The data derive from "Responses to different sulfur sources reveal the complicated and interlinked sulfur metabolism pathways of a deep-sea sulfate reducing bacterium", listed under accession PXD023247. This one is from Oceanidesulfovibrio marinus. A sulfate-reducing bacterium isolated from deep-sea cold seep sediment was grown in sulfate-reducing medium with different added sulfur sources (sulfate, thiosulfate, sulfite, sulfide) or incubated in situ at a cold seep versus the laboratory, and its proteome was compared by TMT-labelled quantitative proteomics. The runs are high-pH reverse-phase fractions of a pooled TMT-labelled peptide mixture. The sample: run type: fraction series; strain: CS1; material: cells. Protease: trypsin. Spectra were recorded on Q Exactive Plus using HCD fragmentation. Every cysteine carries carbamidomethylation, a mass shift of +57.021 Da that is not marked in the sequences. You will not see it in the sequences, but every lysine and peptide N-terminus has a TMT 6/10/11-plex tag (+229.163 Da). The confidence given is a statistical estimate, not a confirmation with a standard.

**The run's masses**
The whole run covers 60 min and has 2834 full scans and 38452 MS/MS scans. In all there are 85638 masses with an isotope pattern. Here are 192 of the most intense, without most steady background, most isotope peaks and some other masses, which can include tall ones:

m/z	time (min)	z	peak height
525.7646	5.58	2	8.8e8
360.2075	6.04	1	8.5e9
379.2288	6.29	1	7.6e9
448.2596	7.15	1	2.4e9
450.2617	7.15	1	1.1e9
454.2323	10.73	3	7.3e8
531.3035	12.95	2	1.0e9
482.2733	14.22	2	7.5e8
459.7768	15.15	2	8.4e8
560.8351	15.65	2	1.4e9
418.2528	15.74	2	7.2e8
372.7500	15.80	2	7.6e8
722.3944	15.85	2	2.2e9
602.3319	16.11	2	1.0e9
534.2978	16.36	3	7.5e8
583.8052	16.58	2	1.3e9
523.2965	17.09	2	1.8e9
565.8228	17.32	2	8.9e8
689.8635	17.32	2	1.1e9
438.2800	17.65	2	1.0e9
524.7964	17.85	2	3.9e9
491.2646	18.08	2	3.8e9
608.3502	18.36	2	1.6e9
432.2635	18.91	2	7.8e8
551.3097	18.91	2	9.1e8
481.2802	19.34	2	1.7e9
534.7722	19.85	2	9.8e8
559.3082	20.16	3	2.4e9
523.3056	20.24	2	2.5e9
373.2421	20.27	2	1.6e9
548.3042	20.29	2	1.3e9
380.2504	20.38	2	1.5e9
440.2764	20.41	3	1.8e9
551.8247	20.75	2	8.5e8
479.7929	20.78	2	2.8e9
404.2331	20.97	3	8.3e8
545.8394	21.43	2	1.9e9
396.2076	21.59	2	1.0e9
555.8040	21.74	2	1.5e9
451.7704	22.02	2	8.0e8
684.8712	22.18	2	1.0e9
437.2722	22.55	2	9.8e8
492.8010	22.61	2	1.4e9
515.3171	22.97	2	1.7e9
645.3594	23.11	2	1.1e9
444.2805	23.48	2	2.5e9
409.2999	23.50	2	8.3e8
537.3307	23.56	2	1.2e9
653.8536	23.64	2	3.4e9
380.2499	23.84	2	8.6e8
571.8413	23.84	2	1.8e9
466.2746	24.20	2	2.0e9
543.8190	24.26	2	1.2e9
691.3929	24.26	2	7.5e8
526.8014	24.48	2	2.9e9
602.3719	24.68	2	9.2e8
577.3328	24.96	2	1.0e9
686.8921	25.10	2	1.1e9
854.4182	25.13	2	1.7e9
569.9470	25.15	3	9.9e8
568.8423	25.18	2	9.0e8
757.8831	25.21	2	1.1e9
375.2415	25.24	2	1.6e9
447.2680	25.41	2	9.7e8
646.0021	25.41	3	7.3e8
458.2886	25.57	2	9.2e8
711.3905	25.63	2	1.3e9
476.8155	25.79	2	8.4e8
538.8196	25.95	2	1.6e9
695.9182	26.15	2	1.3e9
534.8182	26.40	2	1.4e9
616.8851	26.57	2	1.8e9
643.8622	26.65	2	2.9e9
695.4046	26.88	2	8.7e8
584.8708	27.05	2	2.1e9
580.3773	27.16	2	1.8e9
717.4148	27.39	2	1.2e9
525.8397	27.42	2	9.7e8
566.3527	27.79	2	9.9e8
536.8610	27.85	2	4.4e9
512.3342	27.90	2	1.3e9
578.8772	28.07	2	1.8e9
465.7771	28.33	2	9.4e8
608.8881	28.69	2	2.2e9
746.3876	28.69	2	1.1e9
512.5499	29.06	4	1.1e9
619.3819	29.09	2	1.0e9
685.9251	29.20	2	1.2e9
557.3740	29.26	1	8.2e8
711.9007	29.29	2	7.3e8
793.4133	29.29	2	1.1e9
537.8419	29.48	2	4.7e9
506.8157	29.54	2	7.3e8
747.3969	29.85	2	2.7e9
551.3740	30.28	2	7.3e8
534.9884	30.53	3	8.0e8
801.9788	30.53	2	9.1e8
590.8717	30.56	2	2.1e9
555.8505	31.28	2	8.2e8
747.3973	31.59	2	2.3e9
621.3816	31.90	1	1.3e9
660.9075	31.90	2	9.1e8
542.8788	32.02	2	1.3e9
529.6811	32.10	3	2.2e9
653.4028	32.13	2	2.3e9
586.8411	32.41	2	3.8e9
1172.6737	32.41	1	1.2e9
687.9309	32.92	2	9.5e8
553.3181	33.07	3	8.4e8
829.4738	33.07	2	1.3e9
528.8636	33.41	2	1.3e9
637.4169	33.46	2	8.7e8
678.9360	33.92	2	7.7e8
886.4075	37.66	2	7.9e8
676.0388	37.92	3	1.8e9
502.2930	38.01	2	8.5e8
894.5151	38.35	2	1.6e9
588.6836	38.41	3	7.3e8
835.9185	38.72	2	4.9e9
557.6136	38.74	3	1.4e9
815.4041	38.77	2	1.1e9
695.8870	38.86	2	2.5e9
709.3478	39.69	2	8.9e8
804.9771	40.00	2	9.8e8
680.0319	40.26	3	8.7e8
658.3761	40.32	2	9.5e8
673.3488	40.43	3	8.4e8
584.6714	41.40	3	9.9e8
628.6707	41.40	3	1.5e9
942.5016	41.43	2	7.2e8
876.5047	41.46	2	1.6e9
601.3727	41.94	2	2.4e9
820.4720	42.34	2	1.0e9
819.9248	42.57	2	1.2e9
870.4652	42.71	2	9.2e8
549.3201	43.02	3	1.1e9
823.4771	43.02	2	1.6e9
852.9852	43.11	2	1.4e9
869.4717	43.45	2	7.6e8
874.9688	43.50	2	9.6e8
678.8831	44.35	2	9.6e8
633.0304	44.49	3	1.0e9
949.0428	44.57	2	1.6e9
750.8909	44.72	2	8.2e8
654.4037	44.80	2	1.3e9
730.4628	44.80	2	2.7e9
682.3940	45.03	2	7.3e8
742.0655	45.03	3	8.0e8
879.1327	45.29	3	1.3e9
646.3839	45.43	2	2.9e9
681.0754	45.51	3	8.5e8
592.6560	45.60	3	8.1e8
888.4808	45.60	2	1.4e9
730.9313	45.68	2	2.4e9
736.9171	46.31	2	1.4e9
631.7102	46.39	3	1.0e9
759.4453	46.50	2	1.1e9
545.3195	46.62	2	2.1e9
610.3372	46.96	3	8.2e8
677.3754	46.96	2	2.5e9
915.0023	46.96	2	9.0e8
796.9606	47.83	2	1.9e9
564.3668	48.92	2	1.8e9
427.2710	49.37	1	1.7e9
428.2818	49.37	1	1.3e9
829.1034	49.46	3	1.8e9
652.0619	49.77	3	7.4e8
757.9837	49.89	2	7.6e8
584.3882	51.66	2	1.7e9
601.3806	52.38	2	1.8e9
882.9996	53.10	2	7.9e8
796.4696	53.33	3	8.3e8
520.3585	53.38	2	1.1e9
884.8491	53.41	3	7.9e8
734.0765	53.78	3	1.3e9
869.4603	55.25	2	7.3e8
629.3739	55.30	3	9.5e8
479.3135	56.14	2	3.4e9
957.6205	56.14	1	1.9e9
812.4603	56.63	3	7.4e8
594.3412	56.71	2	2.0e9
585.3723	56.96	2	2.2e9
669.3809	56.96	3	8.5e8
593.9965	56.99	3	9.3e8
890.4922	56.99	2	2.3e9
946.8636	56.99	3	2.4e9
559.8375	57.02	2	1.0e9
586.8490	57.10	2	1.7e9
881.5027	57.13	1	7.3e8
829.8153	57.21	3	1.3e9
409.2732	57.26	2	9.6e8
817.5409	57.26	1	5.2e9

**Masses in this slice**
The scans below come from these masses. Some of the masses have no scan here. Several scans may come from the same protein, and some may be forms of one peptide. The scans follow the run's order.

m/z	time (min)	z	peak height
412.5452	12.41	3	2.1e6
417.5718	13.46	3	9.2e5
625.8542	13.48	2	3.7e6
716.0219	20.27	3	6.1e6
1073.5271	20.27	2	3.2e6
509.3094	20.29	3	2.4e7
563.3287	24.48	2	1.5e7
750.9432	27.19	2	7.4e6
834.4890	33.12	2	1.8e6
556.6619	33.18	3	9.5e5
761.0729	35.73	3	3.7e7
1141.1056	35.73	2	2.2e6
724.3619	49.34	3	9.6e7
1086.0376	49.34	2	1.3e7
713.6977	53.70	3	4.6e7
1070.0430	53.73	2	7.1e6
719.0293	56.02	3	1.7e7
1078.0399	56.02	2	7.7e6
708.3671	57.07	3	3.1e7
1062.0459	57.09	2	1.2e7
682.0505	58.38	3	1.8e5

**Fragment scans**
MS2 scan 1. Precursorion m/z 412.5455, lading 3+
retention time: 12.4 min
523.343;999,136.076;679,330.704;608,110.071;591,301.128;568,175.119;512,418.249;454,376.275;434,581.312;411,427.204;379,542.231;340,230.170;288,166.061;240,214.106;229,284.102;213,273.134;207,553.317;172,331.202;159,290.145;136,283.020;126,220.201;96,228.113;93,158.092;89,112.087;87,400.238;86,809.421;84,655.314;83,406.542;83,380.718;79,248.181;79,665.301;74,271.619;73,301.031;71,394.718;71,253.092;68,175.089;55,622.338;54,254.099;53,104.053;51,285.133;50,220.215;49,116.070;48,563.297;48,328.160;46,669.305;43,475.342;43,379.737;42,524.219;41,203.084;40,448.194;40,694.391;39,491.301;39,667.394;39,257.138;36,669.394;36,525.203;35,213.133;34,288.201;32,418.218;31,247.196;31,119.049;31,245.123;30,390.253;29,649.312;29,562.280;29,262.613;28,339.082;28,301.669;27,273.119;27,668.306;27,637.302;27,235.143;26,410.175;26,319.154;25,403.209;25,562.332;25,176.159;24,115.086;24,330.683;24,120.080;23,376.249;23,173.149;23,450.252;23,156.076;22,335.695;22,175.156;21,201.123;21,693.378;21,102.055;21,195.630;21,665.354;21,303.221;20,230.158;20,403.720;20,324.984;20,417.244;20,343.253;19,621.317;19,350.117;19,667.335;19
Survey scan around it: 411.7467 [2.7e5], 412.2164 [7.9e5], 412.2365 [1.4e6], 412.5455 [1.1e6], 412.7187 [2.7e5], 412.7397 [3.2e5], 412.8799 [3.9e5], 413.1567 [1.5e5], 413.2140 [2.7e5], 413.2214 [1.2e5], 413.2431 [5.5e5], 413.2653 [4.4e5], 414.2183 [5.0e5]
Peptide: TSYLDHDR
Confidence: confident
Competing matches: none
From: Ectoine hydrolase DoeA (doeA, A0ABX6NH58)
Peak labels:
| m/z | ion |
|---|---|
| 110.071 | Imm-H |
| 112.087 | Imm-R-NH3 |
| 136.076 | Imm-Y |
| 158.092 | y1-NH3 |
| 175.119 | y1 |
| 214.106 | y3++ |
| 230.170 | tag ion |
| 253.092 | int. DH |
| 262.613 | y4-H2O++ |
| 271.619 | y4++ |
| 273.119 | y2-NH3 |
| 290.145 | y2 |
| 303.221 | a1 |
| 319.154 | y5-H2O++ |
| 328.160 | y5++ |
| 390.253 | a2 |
| 400.238 | b2-H2O |
| 406.542 | parent-H2O+++ |
| 410.175 | y3-NH3 |
| 418.249 | b2 |
| 427.204 | y3 |
| 524.219 | y4-H2O |
| 525.203 | y4-NH3 |
| 542.231 | y4 |
| 553.317 | a3 |
| 563.297 | b3-H2O |
| 581.312 | b3 |
| 637.302 | y5-H2O |
| 655.314 | y5 |
| 694.391 | b4 |
| 809.421 | b5 |

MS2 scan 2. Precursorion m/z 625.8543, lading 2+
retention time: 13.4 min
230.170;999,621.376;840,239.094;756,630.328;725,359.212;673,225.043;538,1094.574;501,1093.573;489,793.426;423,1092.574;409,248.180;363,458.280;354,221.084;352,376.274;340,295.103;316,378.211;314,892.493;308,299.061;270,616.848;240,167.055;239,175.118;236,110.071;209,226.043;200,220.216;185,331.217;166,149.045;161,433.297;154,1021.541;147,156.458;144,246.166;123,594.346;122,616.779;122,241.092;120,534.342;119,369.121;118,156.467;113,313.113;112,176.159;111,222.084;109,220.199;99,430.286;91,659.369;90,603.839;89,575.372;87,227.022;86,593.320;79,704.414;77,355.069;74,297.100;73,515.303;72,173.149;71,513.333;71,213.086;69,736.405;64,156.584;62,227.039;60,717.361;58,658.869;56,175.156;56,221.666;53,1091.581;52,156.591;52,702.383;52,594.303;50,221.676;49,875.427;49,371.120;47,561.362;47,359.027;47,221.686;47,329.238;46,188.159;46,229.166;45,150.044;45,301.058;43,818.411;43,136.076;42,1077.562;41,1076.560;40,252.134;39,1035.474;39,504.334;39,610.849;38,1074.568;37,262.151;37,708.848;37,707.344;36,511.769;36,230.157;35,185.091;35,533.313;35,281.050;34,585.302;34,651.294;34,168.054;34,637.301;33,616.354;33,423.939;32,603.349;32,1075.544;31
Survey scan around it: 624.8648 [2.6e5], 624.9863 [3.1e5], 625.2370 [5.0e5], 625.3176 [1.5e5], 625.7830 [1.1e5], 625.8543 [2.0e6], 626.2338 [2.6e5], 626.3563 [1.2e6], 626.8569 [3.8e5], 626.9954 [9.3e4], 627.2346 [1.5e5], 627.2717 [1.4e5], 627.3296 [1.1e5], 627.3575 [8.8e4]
Peptide: EVGDSTGK
Confidence: confident
Competing matches: none
From: Malonyl CoA-acyl carrier protein transacylase (E8L03_00730, A0ABX6NAB1)
Peak labels:
| m/z | ion |
|---|---|
| 230.170 | tag ion |
| 331.217 | a1 |
| 359.212 | b1 |
| 376.274 | y1 |
| 430.286 | a2 |
| 433.297 | y2 |
| 458.280 | b2 |
| 515.303 | b3 |
| 534.342 | y3 |
| 616.848 | parent-H2O++ |
| 621.376 | y4 |
| 630.328 | b4 |
| 717.361 | b5 |
| 736.405 | y5 |
| 793.426 | y6 |
| 818.411 | b6 |
| 875.427 | b7 |
| 892.493 | y7 |

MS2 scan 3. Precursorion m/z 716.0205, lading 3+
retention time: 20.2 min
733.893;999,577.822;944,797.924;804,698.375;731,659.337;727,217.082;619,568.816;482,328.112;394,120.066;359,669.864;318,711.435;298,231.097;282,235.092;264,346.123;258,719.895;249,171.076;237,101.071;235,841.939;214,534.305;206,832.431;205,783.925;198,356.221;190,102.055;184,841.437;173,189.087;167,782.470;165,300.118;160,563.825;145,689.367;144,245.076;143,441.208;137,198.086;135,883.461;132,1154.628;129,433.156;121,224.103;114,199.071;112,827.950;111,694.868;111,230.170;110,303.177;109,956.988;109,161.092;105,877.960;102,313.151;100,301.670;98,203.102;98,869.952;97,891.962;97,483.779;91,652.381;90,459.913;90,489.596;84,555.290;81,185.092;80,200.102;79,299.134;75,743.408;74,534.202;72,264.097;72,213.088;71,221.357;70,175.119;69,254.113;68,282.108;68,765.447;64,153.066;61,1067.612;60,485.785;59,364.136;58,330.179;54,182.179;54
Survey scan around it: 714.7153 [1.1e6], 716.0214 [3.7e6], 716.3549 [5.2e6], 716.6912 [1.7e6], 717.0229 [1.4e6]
Peptide: RLPDAPSTSPSGAQSTEDT
Confidence: confident
Competing matches: none
From: Metal ABC transporter permease (E8L03_20285, A0ABX6NLF1)
Peak labels:
| m/z | ion |
|---|---|
| 101.071 | Imm-Q |
| 102.055 | y1-H2O |
| 120.066 | y1 |
| 161.092 | int. ST-CO |
| 171.076 | int. ST-H2O |
| 185.092 | int. PS |
| 189.087 | int. ST |
| 200.102 | int. AQ |
| 203.102 | int. TE-CO |
| 213.088 | int. PD |
| 217.082 | y2-H2O |
| 230.170 | tag ion |
| 231.097 | int. TE |
| 235.092 | y2 |
| 245.076 | int. ED |
| 313.151 | int. PSGA |
| 346.123 | y3-H2O |
| 356.221 | b4++ |
| 364.136 | y3 |
| 433.156 | int. STED |
| 441.208 | int. PSGAQ |
| 483.779 | b7++ |
| 534.202 | y5-H2O |
| 534.305 | b8++ |
| 568.816 | b9-H2O++ |
| 577.822 | b9++ |
| 669.864 | b11++ |
| 689.367 | b12-H2O++ |
| 698.375 | b12++ |
| 711.435 | b4 |
| 733.893 | b13++ |
| 765.447 | b5-NH3 |
| 782.470 | b5 |
| 797.924 | b14++ |
| 832.431 | b15-H2O++ |
| 841.437 | b15++ |
| 841.939 | b15++ M+1 |
| 891.962 | b16++ |
| 1067.612 | b8 |
| 1154.628 | b9 |

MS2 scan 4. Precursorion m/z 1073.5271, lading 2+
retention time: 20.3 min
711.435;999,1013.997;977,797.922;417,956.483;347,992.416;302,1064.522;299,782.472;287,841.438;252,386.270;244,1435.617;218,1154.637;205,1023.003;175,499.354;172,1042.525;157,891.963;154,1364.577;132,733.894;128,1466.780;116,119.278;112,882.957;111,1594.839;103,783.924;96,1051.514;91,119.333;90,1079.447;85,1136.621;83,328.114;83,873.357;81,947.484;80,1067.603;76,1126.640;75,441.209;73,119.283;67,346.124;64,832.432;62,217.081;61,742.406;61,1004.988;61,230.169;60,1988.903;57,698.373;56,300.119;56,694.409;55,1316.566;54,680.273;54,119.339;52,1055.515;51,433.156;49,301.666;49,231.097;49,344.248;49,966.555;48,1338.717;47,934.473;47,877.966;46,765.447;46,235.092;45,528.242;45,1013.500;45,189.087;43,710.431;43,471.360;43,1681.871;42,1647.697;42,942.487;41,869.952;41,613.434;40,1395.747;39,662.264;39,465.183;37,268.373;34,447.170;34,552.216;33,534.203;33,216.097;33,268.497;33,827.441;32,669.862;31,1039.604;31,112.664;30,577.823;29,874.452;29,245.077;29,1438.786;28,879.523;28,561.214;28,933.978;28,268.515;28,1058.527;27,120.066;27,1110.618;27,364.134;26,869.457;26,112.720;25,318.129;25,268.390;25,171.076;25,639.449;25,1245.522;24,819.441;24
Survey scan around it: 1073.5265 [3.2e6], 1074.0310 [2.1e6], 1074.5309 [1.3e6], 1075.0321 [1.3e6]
The same neutral mass as scan 3, in a different charge state and at about the same time. Recurring here: that scan's b12++, b13++, b14++, b15++, b16++, y1, y2 and y3.
Peptide: RLPDAPSTSPSGAQSTEDT
Confidence: confident
Competing matches: none
From: Metal ABC transporter permease (E8L03_20285, A0ABX6NLF1)
Peak labels:
| m/z | ion |
|---|---|
| 120.066 | y1 |
| 171.076 | int. ST-H2O |
| 189.087 | int. ST |
| 216.097 | int. QS |
| 217.081 | y2-H2O |
| 230.169 | tag ion |
| 231.097 | int. TE |
| 235.092 | y2 |
| 245.077 | int. ED |
| 300.119 | int. STE-H2O |
| 318.129 | int. STE |
| 346.124 | y3-H2O |
| 364.134 | y3 |
| 386.270 | b1 |
| 433.156 | int. STED |
| 441.209 | int. PSGAQ |
| 447.170 | y4-H2O |
| 465.183 | y4 |
| 471.360 | a2 |
| 499.354 | b2 |
| 528.242 | int. PSGAQS |
| 534.203 | y5-H2O |
| 552.216 | y5 |
| 577.823 | b9++ |
| 662.264 | y6-H2O |
| 669.862 | b11++ |
| 680.273 | y6 |
| 694.409 | b4-NH3 |
| 698.373 | b12++ |
| 711.435 | b4 |
| 733.894 | b13++ |
| 765.447 | b5-NH3 |
| 782.472 | b5 |
| 797.922 | b14++ |
| 832.432 | b15-H2O++ |
| 841.438 | b15++ |
| 879.523 | b6 |
| 882.957 | b16-H2O++ |
| 891.963 | b16++ |
| 947.484 | b17-H2O++ |
| 956.483 | b17++ |
| 966.555 | b7 |
| 992.416 | y10 |
| 1004.988 | b18-H2O++ |
| 1013.997 | b18++ |
| 1039.604 | a8 |
| 1064.522 | parent-H2O++ |
| 1067.603 | b8 |
| 1079.447 | y11 |
| 1126.640 | a9 |
| 1136.621 | b9-H2O |
| 1154.637 | b9 |
| 1338.717 | b11 |
| 1364.577 | y14 |
| 1395.747 | b12 |
| 1435.617 | y15 |
| 1438.786 | a13 |
| 1466.780 | b13 |
| 1594.839 | b14 |
| 1647.697 | y17 |
| 1681.871 | b15 |

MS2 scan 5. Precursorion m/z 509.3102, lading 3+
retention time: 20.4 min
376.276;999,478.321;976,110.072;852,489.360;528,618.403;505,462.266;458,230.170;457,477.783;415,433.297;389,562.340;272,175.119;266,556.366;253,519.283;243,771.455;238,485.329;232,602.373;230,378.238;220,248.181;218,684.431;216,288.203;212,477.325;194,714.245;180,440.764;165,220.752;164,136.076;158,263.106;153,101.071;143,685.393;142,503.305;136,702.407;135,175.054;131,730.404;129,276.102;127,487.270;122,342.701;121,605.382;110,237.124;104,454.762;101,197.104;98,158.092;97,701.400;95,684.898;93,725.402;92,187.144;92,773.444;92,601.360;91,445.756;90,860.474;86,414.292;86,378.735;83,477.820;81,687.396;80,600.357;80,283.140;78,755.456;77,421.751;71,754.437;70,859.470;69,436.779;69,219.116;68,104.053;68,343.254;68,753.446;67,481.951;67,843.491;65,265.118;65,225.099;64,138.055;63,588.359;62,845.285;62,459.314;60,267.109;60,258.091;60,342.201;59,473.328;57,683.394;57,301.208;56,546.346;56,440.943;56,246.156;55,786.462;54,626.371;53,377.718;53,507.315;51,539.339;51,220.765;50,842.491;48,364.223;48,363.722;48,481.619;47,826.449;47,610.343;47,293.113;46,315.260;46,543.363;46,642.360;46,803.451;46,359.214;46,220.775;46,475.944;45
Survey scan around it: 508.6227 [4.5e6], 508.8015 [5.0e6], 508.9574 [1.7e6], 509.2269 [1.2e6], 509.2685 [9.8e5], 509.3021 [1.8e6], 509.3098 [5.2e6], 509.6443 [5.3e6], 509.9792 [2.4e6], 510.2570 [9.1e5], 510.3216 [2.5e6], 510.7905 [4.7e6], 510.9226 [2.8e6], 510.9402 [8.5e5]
Peptide: ALAAQSHELK
Confidence: confident
Competing matches: none
From: HAMP domain-containing histidine kinase (DQK91_19350, A0A6P1ZAV0)
Peak labels:
| m/z | ion |
|---|---|
| 101.071 | Imm-Q |
| 110.072 | Imm-H |
| 230.170 | tag ion |
| 301.208 | b1 |
| 376.276 | y1 |
| 378.238 | y4++ |
| 414.292 | b2 |
| 421.751 | y5++ |
| 445.756 | b7-H2O++ |
| 454.762 | b7++ |
| 485.329 | b3 |
| 489.360 | y2 |
| 503.305 | parent-H2O+++ |
| 519.283 | b8++ |
| 556.366 | b4 |
| 618.403 | y3 |
| 684.431 | b5 |
| 753.446 | b6-H2O |
| 754.437 | b6-NH3 |
| 755.456 | y4 |
| 771.455 | b6 |
| 842.491 | y5 |

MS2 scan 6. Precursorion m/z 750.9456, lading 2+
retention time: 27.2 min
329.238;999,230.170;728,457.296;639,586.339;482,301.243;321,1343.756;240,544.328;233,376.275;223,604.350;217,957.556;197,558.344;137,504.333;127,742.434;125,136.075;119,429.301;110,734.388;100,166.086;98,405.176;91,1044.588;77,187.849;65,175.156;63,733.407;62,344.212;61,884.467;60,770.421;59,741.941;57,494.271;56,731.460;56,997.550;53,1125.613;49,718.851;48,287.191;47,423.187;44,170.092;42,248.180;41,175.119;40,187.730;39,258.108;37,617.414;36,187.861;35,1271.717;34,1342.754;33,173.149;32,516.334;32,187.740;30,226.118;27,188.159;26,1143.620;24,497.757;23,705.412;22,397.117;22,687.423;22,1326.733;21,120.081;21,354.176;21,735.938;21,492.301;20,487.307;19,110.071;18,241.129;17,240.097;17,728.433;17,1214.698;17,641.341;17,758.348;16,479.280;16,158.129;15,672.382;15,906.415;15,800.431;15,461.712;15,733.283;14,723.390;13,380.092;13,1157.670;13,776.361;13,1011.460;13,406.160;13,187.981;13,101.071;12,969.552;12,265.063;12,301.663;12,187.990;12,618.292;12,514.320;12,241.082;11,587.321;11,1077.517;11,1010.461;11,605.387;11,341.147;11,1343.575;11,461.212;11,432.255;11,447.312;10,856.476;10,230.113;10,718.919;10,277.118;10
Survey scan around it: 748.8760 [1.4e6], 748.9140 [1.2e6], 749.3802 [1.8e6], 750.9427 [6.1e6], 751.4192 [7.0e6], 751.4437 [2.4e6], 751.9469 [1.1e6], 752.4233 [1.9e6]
Peptide: not identified

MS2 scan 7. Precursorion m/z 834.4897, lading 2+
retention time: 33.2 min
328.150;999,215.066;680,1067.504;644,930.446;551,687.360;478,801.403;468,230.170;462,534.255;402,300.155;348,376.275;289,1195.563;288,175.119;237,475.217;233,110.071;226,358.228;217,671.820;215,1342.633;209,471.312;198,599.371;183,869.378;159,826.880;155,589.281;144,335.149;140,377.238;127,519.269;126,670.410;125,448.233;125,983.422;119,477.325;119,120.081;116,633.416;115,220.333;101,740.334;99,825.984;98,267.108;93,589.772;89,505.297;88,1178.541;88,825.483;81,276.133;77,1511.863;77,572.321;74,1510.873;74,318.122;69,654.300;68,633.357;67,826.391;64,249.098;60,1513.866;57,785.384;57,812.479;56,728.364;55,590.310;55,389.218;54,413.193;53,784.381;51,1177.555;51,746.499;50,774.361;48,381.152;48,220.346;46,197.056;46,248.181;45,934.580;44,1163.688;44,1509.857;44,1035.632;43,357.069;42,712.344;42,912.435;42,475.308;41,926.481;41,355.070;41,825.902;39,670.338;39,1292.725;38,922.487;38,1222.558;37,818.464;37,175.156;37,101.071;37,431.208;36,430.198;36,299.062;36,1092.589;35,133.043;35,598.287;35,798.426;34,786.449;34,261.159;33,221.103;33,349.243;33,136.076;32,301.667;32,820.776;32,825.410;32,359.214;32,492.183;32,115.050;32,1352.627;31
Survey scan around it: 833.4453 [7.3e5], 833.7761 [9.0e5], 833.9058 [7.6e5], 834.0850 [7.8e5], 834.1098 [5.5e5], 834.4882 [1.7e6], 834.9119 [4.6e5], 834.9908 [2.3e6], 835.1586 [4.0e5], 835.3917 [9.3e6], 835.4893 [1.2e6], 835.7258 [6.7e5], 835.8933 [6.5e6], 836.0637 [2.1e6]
Peptide: FQQTTSLGVTK
Confidence: probable
Competing matches: none
From: TRAP transporter small permease (E8L03_18855, A0ABX6NJM1)
Peak labels:
| m/z | ion |
|---|---|
| 101.071 | Imm-Q |
| 120.081 | Imm-F |
| 230.170 | tag ion |
| 349.243 | a1 |
| 376.275 | y1 |
| 377.238 | b1 |
| 477.325 | y2 |
| 505.297 | b2 |
| 633.357 | b3 |
| 633.416 | y4 |
| 746.499 | y5 |
| 825.483 | parent-H2O++ |
| 825.984 | parent-NH3++ |
| 922.487 | b6 |
| 934.580 | y7 |
| 1035.632 | y8 |
| 1092.589 | b8 |
| 1163.688 | y9 |

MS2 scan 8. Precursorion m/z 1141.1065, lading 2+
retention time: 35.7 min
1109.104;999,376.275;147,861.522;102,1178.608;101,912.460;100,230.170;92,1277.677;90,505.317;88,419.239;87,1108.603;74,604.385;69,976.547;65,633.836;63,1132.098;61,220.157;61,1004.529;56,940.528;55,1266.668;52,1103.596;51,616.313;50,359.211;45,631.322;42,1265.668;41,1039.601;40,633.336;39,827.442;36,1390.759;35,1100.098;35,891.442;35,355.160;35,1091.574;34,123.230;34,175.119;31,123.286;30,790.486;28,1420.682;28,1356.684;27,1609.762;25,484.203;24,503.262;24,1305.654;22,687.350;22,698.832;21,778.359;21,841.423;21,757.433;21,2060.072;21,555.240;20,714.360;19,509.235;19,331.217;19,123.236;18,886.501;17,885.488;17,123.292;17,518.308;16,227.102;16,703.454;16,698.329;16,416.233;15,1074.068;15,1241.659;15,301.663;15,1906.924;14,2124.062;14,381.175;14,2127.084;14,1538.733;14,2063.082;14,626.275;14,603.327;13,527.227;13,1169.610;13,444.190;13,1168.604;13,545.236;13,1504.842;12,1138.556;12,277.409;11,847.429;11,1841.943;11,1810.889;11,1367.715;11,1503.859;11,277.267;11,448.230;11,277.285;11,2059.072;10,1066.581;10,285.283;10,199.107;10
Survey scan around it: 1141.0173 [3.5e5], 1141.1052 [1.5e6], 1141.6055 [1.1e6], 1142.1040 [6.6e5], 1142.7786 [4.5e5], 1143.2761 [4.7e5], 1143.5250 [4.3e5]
Peptide: EGSQM[+15.9949]LIVSDDASVVEK
Confidence: confident
Competing matches: none
From: inorganic diphosphatase (DQK91_20870, A0A6M4XCM7)
Peak labels:
| m/z | ion |
|---|---|
| 230.170 | tag ion |
| 331.217 | a1 |
| 359.211 | b1 |
| 376.275 | y1 |
| 416.233 | b2 |
| 503.262 | b3 |
| 505.317 | y2 |
| 603.327 | a4 |
| 604.385 | y3 |
| 631.322 | b4 |
| 703.454 | y4 |
| 714.360 | b5-CH4SO |
| 778.359 | b5 |
| 790.486 | y5 |
| 827.442 | b6-CH4SO |
| 861.522 | y6 |
| 891.442 | b6 |
| 940.528 | b7-CH4SO |
| 976.547 | y7 |
| 1004.529 | b7 |
| 1039.601 | b8-CH4SO |
| 1091.574 | y8 |
| 1103.596 | b8 |
| 1109.104 | parent-CH4SO++ |
| 1132.098 | parent-H2O++ |
| 1178.608 | y9 |
| 1241.659 | b10-CH4SO |
| 1277.677 | y10 |
| 1305.654 | b10 |
| 1356.684 | b11-CH4SO |
| 1390.759 | y11 |
| 1420.682 | b11 |

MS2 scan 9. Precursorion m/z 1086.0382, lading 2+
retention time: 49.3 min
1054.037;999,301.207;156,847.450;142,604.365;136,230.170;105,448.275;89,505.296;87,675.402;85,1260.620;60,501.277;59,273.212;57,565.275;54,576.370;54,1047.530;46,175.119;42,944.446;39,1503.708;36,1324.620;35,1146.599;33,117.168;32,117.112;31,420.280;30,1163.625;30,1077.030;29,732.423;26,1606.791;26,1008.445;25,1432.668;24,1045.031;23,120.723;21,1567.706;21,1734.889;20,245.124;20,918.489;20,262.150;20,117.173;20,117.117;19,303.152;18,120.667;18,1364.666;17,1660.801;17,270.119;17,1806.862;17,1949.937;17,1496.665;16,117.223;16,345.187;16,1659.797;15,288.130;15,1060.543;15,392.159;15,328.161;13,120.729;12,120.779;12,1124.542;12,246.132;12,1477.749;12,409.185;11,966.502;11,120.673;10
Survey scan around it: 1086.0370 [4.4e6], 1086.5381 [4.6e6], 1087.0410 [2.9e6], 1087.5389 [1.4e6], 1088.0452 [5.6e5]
Peptide: AFGVAGDAEVW[+31.9898]LEGVM[+15.9949]SR
Confidence: probable
Competing matches: none
From: inorganic diphosphatase (DQK91_20870, A0A6M4XCM7)
Peak labels:
| m/z | ion |
|---|---|
| 175.119 | y1 |
| 230.170 | tag ion |
| 245.124 | y2-NH3 |
| 262.150 | y2 |
| 273.212 | a1 |
| 301.207 | b1 |
| 345.187 | y3-CH4SO |
| 392.159 | y3-NH3 |
| 409.185 | y3 |
| 420.280 | a2 |
| 448.275 | b2 |
| 501.277 | y5-CH4SO |
| 505.296 | b3 |
| 565.275 | y5 |
| 576.370 | a4 |
| 604.365 | b4 |
| 675.402 | b5 |
| 732.423 | b6 |
| 847.450 | b7 |
| 918.489 | b8 |
| 1008.445 | y8-NH3 |
| 1047.530 | b9 |
| 1054.037 | parent-CH4SO++ |
| 1060.543 | y9-CH4SO |
| 1077.030 | parent-H2O++ |
| 1124.542 | y9 |
| 1146.599 | b10 |
| 1260.620 | y11-CH4SO |
| 1324.620 | y11 |
| 1364.666 | b11 |
| 1432.668 | y13-CH4SO |
| 1477.749 | b12 |
| 1496.665 | y13 |
| 1503.708 | y14-CH4SO |
| 1567.706 | y14 |
| 1606.791 | b13 |
| 1659.797 | y16-CH4SO |
| 1660.801 | y16-CH4SO M+1 |
| 1806.862 | y17-CH4SO |

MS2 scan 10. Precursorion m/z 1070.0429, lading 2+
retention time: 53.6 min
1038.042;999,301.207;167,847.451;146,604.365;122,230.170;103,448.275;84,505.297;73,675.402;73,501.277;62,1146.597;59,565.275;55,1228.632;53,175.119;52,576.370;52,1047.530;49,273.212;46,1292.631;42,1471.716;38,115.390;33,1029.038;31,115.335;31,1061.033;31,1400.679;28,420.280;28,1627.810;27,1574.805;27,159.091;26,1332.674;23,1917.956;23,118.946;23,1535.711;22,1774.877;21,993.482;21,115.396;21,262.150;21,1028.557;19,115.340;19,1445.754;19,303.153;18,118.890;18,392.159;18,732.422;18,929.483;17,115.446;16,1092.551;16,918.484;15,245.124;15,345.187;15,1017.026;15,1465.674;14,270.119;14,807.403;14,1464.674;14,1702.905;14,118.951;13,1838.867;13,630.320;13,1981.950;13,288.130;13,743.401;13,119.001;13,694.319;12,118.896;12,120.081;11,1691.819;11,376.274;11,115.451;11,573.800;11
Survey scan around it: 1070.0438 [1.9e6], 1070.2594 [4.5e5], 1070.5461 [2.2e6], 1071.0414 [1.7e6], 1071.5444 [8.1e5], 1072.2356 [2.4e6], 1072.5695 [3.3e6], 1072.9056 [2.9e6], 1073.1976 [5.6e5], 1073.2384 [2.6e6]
Relative to scan 9, this peptide measures about 31.99 Da lighter. Shared peaks include scan 9's b6, b7, b8, b9, b10, y1, y2 and y5. Shifted by that mass: that scan's b11 to 1332.674, b12 to 1445.754, b13 to 1574.805, y9 to 1092.551, y11 to 1292.631.
Peptide: AFGVAGDAEVWLEGVM[+15.9949]SR
Confidence: confident
Competing matches: none
From: inorganic diphosphatase (DQK91_20870, A0A6M4XCM7)
Peak labels:
| m/z | ion |
|---|---|
| 120.081 | Imm-F |
| 159.091 | Imm-W |
| 175.119 | y1 |
| 230.170 | tag ion |
| 245.124 | y2-NH3 |
| 262.150 | y2 |
| 273.212 | a1 |
| 301.207 | b1 |
| 345.187 | y3-CH4SO |
| 392.159 | y3-NH3 |
| 420.280 | a2 |
| 448.275 | b2 |
| 501.277 | y5-CH4SO |
| 505.297 | b3 |
| 565.275 | y5 |
| 576.370 | a4 |
| 604.365 | b4 |
| 630.320 | y6-CH4SO |
| 675.402 | b5 |
| 694.319 | y6 |
| 732.422 | b6 |
| 743.401 | y7-CH4SO |
| 807.403 | y7 |
| 847.451 | b7 |
| 918.484 | b8 |
| 929.483 | y8-CH4SO |
| 993.482 | y8 |
| 1028.557 | y9-CH4SO |
| 1038.042 | parent-CH4SO++ |
| 1047.530 | b9 |
| 1061.033 | parent-H2O++ |
| 1092.551 | y9 |
| 1146.597 | b10 |
| 1228.632 | y11-CH4SO |
| 1292.631 | y11 |
| 1332.674 | b11 |
| 1400.679 | y13-CH4SO |
| 1445.754 | b12 |
| 1464.674 | y13 |
| 1465.674 | y13 M+1 |
| 1471.716 | y14-CH4SO |
| 1535.711 | y14 |
| 1574.805 | b13 |
| 1627.810 | y16-CH4SO |
| 1774.877 | y17-CH4SO |
| 1838.867 | y17 |

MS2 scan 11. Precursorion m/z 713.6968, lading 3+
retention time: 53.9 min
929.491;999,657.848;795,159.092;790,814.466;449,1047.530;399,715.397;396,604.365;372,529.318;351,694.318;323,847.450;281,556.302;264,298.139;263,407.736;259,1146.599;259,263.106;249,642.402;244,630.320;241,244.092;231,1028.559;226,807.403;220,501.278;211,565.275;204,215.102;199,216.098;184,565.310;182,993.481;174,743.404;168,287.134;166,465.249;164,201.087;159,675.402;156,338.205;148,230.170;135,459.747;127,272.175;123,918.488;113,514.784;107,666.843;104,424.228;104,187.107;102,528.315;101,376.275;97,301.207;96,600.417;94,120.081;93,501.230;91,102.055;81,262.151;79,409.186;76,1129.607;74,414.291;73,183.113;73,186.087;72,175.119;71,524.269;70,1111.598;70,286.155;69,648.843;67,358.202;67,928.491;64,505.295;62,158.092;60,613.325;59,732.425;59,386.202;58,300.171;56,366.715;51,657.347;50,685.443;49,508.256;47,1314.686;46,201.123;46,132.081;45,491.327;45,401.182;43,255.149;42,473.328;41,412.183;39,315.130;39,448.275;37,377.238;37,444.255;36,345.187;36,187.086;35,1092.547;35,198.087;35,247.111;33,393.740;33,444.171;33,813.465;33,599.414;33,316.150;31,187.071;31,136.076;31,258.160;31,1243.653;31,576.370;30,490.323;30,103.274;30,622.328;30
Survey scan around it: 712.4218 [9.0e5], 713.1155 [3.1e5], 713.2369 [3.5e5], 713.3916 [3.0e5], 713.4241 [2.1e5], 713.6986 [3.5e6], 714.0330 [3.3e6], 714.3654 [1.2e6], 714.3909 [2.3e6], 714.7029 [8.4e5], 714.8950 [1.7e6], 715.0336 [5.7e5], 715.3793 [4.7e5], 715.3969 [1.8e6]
The same neutral mass as scan 10, at another charge and at about the same time. The peaks in common include that scan's b10, y1, y2, y5, y6, y7, y8 and y9.
Peptide: AFGVAGDAEVWLEGVM[+15.9949]SR
Confidence: confident
Competing matches: none
From: inorganic diphosphatase (DQK91_20870, A0A6M4XCM7)
Peak labels:
| m/z | ion |
|---|---|
| 102.055 | Imm-E |
| 120.081 | Imm-F |
| 158.092 | y1-NH3 |
| 159.092 | Imm-W |
| 175.119 | y1 |
| 230.170 | tag ion |
| 244.092 | int. AGD |
| 262.151 | y2 |
| 301.207 | b1 |
| 315.130 | int. AGDA |
| 345.187 | y3-CH4SO |
| 409.186 | y3 |
| 444.255 | y4-CH4SO |
| 448.275 | b2 |
| 501.278 | y5-CH4SO |
| 505.295 | b3 |
| 508.256 | y4 |
| 565.275 | y5 |
| 576.370 | a4 |
| 604.365 | b4 |
| 630.320 | y6-CH4SO |
| 675.402 | b5 |
| 694.318 | y6 |
| 732.425 | b6 |
| 743.404 | y7-CH4SO |
| 807.403 | y7 |
| 847.450 | b7 |
| 918.488 | b8 |
| 993.481 | y8 |
| 1047.530 | b9 |
| 1092.547 | y9 |
| 1146.599 | b10 |

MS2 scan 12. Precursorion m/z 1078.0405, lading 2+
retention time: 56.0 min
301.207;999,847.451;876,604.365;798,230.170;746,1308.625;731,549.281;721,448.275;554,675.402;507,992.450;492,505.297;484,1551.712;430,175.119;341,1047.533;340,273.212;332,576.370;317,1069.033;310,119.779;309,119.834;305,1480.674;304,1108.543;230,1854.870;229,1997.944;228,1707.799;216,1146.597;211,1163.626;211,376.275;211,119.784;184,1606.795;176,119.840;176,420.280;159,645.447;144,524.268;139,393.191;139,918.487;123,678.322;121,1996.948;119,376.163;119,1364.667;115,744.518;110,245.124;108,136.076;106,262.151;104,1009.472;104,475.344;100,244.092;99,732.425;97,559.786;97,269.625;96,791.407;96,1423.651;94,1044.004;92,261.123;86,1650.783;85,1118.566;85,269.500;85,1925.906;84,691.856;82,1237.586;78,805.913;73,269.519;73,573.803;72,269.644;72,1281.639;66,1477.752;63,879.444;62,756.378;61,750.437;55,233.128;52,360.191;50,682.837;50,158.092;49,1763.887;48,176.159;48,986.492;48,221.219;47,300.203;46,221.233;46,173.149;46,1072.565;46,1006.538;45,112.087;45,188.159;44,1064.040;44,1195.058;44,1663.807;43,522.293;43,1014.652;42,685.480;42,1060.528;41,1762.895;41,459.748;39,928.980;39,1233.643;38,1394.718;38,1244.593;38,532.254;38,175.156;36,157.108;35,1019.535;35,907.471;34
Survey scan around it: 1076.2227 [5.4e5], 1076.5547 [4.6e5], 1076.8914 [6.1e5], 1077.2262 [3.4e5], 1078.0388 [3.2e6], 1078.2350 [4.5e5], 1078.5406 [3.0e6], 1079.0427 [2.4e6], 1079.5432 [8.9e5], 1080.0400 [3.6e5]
Compared with scan 9, the neutral mass is about 16.00 Da lighter. Recurring here: scan 9's b8, b9, b10, b11, b12, b13, y1 and y2. Shifted by that mass: scan 9's y3 to 393.191, y5 to 549.281, y9 to 1108.543, y11 to 1308.625, y13 to 1480.674.
Peptide: AFGVAGDAEVW[+31.9898]LEGVMSR
Confidence: probable
Competing matches: none
From: inorganic diphosphatase (DQK91_20870, A0A6M4XCM7)
Peak labels:
| m/z | ion |
|---|---|
| 112.087 | Imm-R-NH3 |
| 157.108 | y1-H2O |
| 158.092 | y1-NH3 |
| 175.119 | y1 |
| 230.170 | tag ion |
| 244.092 | int. AGD |
| 245.124 | y2-NH3 |
| 262.151 | y2 |
| 273.212 | a1 |
| 301.207 | b1 |
| 376.163 | y3-NH3 |
| 393.191 | y3 |
| 420.280 | a2 |
| 448.275 | b2 |
| 505.297 | b3 |
| 532.254 | y5-NH3 |
| 549.281 | y5 |
| 576.370 | a4 |
| 604.365 | b4 |
| 675.402 | b5 |
| 678.322 | y6 |
| 732.425 | b6 |
| 791.407 | y7 |
| 847.451 | b7 |
| 918.487 | b8 |
| 992.450 | y8-NH3 |
| 1009.472 | y8 |
| 1019.535 | a9 |
| 1047.533 | b9 |
| 1069.033 | parent-H2O++ |
| 1108.543 | y9 |
| 1146.597 | b10 |
| 1237.586 | y10 |
| 1308.625 | y11 |
| 1364.667 | b11 |
| 1423.651 | y12 |
| 1477.752 | b12 |
| 1480.674 | y13 |
| 1551.712 | y14 |
| 1606.795 | b13 |
| 1650.783 | y15 |
| 1663.807 | b14 |
| 1707.799 | y16 |
| 1762.895 | b15 |
| 1763.887 | b15 M+1 |
| 1854.870 | y17 |

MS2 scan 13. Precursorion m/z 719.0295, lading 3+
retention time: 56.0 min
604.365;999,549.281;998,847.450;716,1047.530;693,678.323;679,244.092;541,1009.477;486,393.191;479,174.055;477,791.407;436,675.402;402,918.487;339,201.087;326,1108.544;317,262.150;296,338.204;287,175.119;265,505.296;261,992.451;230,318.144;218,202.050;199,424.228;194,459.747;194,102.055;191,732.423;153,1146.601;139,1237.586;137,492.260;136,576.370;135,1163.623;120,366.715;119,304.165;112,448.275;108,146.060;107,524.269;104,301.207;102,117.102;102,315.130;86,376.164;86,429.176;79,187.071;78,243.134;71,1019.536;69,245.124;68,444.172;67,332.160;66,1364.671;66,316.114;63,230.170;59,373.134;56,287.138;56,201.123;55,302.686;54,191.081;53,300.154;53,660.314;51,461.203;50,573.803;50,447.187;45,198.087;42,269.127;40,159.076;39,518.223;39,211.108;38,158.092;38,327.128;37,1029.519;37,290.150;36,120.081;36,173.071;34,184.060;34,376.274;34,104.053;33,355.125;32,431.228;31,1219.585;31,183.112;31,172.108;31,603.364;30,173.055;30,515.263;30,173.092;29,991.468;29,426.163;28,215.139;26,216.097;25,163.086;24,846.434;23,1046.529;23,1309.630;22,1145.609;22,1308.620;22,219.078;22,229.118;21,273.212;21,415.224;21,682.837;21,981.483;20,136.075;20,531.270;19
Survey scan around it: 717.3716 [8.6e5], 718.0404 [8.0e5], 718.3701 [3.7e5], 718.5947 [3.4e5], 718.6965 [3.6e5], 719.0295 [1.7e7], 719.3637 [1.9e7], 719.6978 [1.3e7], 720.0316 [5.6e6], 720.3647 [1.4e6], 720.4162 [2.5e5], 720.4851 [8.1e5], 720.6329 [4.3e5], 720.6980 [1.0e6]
The same neutral mass as scan 12, at another charge and at about the same time. Shared peaks include that scan's y3, y5, y6, y7, y8, y9, y10 and y11.
Peptide: AFGVAGDAEVW[+31.9898]LEGVMSR
Confidence: probable
Competing matches: none
From: inorganic diphosphatase (DQK91_20870, A0A6M4XCM7)
Peak labels:
| m/z | ion |
|---|---|
| 102.055 | Imm-E |
| 104.053 | Imm-M |
| 120.081 | Imm-F |
| 158.092 | y1-NH3 |
| 159.076 | int. DA-CO |
| 173.055 | int. GD |
| 173.092 | int. AE-CO |
| 175.119 | y1 |
| 187.071 | int. DA |
| 201.087 | int. AE |
| 201.123 | int. EV-CO |
| 211.108 | int. EV-H2O |
| 215.139 | int. LE-CO |
| 219.078 | int. MS |
| 229.118 | int. EV |
| 230.170 | tag ion |
| 243.134 | int. LE |
| 244.092 | int. AGD |
| 245.124 | y2-NH3 |
| 262.150 | y2 |
| 273.212 | a1 |
| 290.150 | int. VW[+31.9898]-CO |
| 300.154 | int. AEV |
| 301.207 | b1 |
| 304.165 | int. FGV |
| 315.130 | int. AGDA |
| 316.114 | int. DAE |
| 318.144 | int. VW[+31.9898] |
| 332.160 | int. W[+31.9898]L |
| 373.134 | int. GDAE |
| 376.164 | y3-NH3 |
| 393.191 | y3 |
| 429.176 | int. EVW[+31.9898]-H2O |
| 431.228 | int. VW[+31.9898]L |
| 447.187 | int. EVW[+31.9898] |
| 448.275 | b2 |
| 461.203 | int. W[+31.9898]LE |
| 492.260 | y4 |
| 505.296 | b3 |
| 518.223 | int. AEVW[+31.9898] |
| 531.270 | y5-H2O |
| 549.281 | y5 |
| 576.370 | a4 |
| 604.365 | b4 |
| 660.314 | y6-H2O |
| 675.402 | b5 |
| 678.323 | y6 |
| 732.423 | b6 |
| 791.407 | y7 |
| 847.450 | b7 |
| 918.487 | b8 |
| 991.468 | y8-H2O |
| 992.451 | y8-NH3 |
| 1009.477 | y8 |
| 1019.536 | a9 |
| 1029.519 | b9-H2O |
| 1047.530 | b9 |
| 1108.544 | y9 |
| 1146.601 | b10 |
| 1219.585 | y10-H2O |
| 1237.586 | y10 |
| 1308.620 | y11 |
| 1309.630 | y11 M+1 |
| 1364.671 | b11 |

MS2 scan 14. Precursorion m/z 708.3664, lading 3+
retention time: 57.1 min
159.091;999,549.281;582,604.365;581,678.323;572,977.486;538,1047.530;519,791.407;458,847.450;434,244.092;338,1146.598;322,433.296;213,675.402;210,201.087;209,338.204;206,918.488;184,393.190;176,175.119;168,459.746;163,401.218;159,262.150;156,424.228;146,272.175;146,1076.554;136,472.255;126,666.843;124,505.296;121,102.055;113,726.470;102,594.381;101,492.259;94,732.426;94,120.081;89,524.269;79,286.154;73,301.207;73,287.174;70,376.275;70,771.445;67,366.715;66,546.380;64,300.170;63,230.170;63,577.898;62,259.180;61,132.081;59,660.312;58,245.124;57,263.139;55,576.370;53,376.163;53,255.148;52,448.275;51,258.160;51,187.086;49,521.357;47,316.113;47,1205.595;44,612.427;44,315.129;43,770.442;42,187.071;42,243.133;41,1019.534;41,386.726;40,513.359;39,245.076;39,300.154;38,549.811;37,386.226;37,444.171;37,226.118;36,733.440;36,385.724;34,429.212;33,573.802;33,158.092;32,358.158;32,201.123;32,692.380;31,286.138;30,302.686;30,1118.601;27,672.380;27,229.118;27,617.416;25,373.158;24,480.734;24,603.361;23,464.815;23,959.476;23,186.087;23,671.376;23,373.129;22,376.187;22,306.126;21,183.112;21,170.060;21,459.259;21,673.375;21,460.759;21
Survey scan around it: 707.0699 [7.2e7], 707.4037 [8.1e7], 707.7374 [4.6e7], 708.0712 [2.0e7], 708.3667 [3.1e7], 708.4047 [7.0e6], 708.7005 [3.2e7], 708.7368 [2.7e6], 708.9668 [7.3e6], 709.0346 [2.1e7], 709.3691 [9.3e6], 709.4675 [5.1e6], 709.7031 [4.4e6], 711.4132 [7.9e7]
Relative to scan 11, the neutral mass is about 15.99 Da lighter. The peaks in common include that scan's b5, b6, b7, b8, b9, b10, y1 and y2. Moved by the same mass: scan 11's y3 to 393.190, y4 to 492.259, y5 to 549.281, y6 to 678.323, y7 to 791.407.
Peptide: AFGVAGDAEVWLEGVMSR
Confidence: confident
Competing matches: none
From: inorganic diphosphatase (DQK91_20870, A0A6M4XCM7)
Peak labels:
| m/z | ion |
|---|---|
| 102.055 | Imm-E |
| 120.081 | Imm-F |
| 158.092 | y1-NH3 |
| 159.091 | Imm-W |
| 175.119 | y1 |
| 187.071 | int. DA |
| 201.087 | int. AE |
| 201.123 | int. EV-CO |
| 229.118 | int. EV |
| 230.170 | tag ion |
| 243.133 | int. LE |
| 244.092 | int. AGD |
| 245.124 | y2-NH3 |
| 258.160 | int. VW-CO |
| 262.150 | y2 |
| 272.175 | int. WL-CO |
| 286.138 | int. EGV |
| 286.154 | int. VW |
| 300.154 | int. AEV |
| 300.170 | int. WL |
| 301.207 | b1 |
| 315.129 | int. AGDA |
| 316.113 | int. DAE |
| 376.163 | y3-NH3 |
| 393.190 | y3 |
| 429.212 | int. WLE |
| 448.275 | b2 |
| 480.734 | y8-NH3++ |
| 492.259 | y4 |
| 505.296 | b3 |
| 549.281 | y5 |
| 576.370 | a4 |
| 604.365 | b4 |
| 660.312 | y6-H2O |
| 675.402 | b5 |
| 678.323 | y6 |
| 732.426 | b6 |
| 791.407 | y7 |
| 847.450 | b7 |
| 918.488 | b8 |
| 959.476 | y8-H2O |
| 977.486 | y8 |
| 1019.534 | a9 |
| 1047.530 | b9 |
| 1076.554 | y9 |
| 1118.601 | a10 |
| 1146.598 | b10 |
| 1205.595 | y10 |
Apparently also in the isolation window: APCIVFIDELDAIGK [z=3] - y1 376.275, y2 433.296, y3 546.380, y4 617.416, b4 671.376, b5 770.442

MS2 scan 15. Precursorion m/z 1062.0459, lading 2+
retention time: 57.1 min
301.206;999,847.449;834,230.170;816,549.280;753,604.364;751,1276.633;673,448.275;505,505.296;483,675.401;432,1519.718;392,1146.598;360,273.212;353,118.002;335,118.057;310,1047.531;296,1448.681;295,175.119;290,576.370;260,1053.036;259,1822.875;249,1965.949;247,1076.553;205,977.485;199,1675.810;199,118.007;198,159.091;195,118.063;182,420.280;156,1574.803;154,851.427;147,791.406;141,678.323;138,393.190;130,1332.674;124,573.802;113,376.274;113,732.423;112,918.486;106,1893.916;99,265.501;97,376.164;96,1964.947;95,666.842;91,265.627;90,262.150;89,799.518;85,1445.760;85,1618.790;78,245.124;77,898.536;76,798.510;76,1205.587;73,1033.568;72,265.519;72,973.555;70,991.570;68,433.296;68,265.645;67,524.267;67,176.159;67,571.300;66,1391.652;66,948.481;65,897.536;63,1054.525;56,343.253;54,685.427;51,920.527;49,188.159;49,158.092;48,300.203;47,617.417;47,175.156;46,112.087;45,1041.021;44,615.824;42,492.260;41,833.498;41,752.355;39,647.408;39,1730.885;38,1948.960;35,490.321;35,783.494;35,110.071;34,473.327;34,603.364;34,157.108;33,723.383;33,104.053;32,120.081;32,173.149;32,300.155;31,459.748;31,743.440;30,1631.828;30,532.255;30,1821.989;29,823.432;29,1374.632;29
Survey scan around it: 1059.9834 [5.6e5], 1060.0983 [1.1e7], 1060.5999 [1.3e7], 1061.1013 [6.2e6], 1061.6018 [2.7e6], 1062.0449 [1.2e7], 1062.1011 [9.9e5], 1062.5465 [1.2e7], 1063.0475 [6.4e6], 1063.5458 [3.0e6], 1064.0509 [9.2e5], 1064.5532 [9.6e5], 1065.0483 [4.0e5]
Same neutral mass as scan 14, at another charge and at about the same time. Shared peaks include scan 14's y3, y4, y5, y6, y7, y8, y9 and y10.
Peptide: AFGVAGDAEVWLEGVMSR
Confidence: confident
Competing matches: none
From: inorganic diphosphatase (DQK91_20870, A0A6M4XCM7)
Peak labels:
| m/z | ion |
|---|---|
| 104.053 | Imm-M |
| 112.087 | Imm-R-NH3 |
| 120.081 | Imm-F |
| 157.108 | y1-H2O |
| 158.092 | y1-NH3 |
| 159.091 | Imm-W |
| 175.119 | y1 |
| 230.170 | tag ion |
| 245.124 | y2-NH3 |
| 262.150 | y2 |
| 273.212 | a1 |
| 300.155 | int. AEV |
| 301.206 | b1 |
| 376.164 | y3-NH3 |
| 393.190 | y3 |
| 420.280 | a2 |
| 448.275 | b2 |
| 492.260 | y4 |
| 505.296 | b3 |
| 532.255 | y5-NH3 |
| 549.280 | y5 |
| 576.370 | a4 |
| 604.364 | b4 |
| 647.408 | a5 |
| 675.401 | b5 |
| 678.323 | y6 |
| 732.423 | b6 |
| 791.406 | y7 |
| 847.449 | b7 |
| 918.486 | b8 |
| 977.485 | y8 |
| 1047.531 | b9 |
| 1053.036 | parent-H2O++ |
| 1076.553 | y9 |
| 1146.598 | b10 |
| 1205.587 | y10 |
| 1276.633 | y11 |
| 1332.674 | b11 |
| 1374.632 | y12-NH3 |
| 1391.652 | y12 |
| 1445.760 | b12 |
| 1448.681 | y13 |
| 1519.718 | y14 |
| 1574.803 | b13 |
| 1618.790 | y15 |
| 1631.828 | b14 |
| 1675.810 | y16 |
| 1730.885 | b15 |
| 1822.875 | y17 |
| 1948.960 | b17 |

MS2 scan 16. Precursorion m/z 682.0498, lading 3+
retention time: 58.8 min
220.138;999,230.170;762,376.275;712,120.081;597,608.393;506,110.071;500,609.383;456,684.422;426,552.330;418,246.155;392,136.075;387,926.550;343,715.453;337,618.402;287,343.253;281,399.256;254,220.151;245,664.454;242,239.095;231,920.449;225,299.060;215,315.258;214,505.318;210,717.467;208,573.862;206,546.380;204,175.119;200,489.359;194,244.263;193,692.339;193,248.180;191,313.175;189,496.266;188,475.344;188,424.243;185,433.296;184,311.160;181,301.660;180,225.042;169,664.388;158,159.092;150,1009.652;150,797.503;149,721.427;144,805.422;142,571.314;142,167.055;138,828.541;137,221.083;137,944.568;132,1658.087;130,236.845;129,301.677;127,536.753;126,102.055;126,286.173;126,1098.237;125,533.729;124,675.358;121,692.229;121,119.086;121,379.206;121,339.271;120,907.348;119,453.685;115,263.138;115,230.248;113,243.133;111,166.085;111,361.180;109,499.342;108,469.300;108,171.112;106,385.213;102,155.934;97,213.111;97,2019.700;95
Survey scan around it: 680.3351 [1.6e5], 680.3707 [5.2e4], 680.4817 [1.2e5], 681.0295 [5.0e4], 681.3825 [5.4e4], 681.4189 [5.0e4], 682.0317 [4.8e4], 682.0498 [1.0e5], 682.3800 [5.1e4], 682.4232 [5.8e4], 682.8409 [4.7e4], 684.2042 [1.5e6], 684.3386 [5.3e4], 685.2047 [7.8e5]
Peptide: VGIGQLEVVDLSMLDAR
Confidence: probable
Competing matches: none
From: inorganic diphosphatase (DQK91_20870, A0A6M4XCM7)
Peak labels:
| m/z | ion |
|---|---|
| 102.055 | Imm-E |
| 175.119 | y1 |
| 230.170 | tag ion |
| 246.155 | y2 |
| 361.180 | y3 |
| 499.342 | b3 |
| 684.422 | b5 |
| 692.339 | y6 |
| 797.503 | b6 |
| 805.422 | y7 |
| 920.449 | y8 |
| 926.550 | b7 |

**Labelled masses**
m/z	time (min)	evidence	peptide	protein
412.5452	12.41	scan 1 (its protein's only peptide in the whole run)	TSYLDHDR	doeA (rests on one peptide)
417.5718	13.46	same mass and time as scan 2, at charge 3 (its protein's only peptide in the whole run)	EVGDSTGK	Malonyl CoA-acyl carrier protein transacylase (A0ABX6NAB1) (rests on one peptide)
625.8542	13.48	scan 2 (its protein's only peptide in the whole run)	EVGDSTGK	Malonyl CoA-acyl carrier protein transacylase (A0ABX6NAB1) (rests on one peptide)
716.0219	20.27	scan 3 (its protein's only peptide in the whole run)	RLPDAPSTSPSGAQSTEDT	Metal ABC transporter permease (A0ABX6NLF1) (rests on one peptide)
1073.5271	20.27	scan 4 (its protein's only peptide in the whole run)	RLPDAPSTSPSGAQSTEDT	Metal ABC transporter permease (A0ABX6NLF1) (rests on one peptide)
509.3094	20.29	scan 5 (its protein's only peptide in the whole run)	ALAAQSHELK	HAMP domain-containing histidine kinase (A0A6P1ZAV0) (rests on one peptide)
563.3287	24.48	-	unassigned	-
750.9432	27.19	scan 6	unassigned	-
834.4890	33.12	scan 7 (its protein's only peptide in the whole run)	FQQTTSLGVTK	TRAP transporter small permease (A0ABX6NJM1) (rests on one peptide)
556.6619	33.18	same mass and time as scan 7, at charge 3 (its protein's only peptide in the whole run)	FQQTTSLGVTK	TRAP transporter small permease (A0ABX6NJM1) (rests on one peptide)
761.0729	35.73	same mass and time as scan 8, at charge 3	EGSQM[+15.9949]LIVSDDASVVEK	inorganic diphosphatase (A0A6M4XCM7)
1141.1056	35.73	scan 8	EGSQM[+15.9949]LIVSDDASVVEK	inorganic diphosphatase (A0A6M4XCM7)
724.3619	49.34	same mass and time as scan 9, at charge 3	AFGVAGDAEVW[+31.9898]LEGVM[+15.9949]SR	inorganic diphosphatase (A0A6M4XCM7)
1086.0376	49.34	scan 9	AFGVAGDAEVW[+31.9898]LEGVM[+15.9949]SR	inorganic diphosphatase (A0A6M4XCM7)
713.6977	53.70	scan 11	AFGVAGDAEVWLEGVM[+15.9949]SR	inorganic diphosphatase (A0A6M4XCM7)
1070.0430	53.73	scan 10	AFGVAGDAEVWLEGVM[+15.9949]SR	inorganic diphosphatase (A0A6M4XCM7)
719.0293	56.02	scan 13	AFGVAGDAEVW[+31.9898]LEGVMSR	inorganic diphosphatase (A0A6M4XCM7)
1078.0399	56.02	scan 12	AFGVAGDAEVW[+31.9898]LEGVMSR	inorganic diphosphatase (A0A6M4XCM7)
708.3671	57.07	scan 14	AFGVAGDAEVWLEGVMSR	inorganic diphosphatase (A0A6M4XCM7)
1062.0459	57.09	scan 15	AFGVAGDAEVWLEGVMSR	inorganic diphosphatase (A0A6M4XCM7)
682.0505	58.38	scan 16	VGIGQLEVVDLSMLDAR	inorganic diphosphatase (A0A6M4XCM7)

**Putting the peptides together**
- Scans 8, 9, 10, 11, 12, 13, 14, 15 and 16: 3 peptides of inorganic diphosphatase (DQK91_20870, A0A6M4XCM7). These scans cover residues 212-228 and 257-291 of its 306 residues.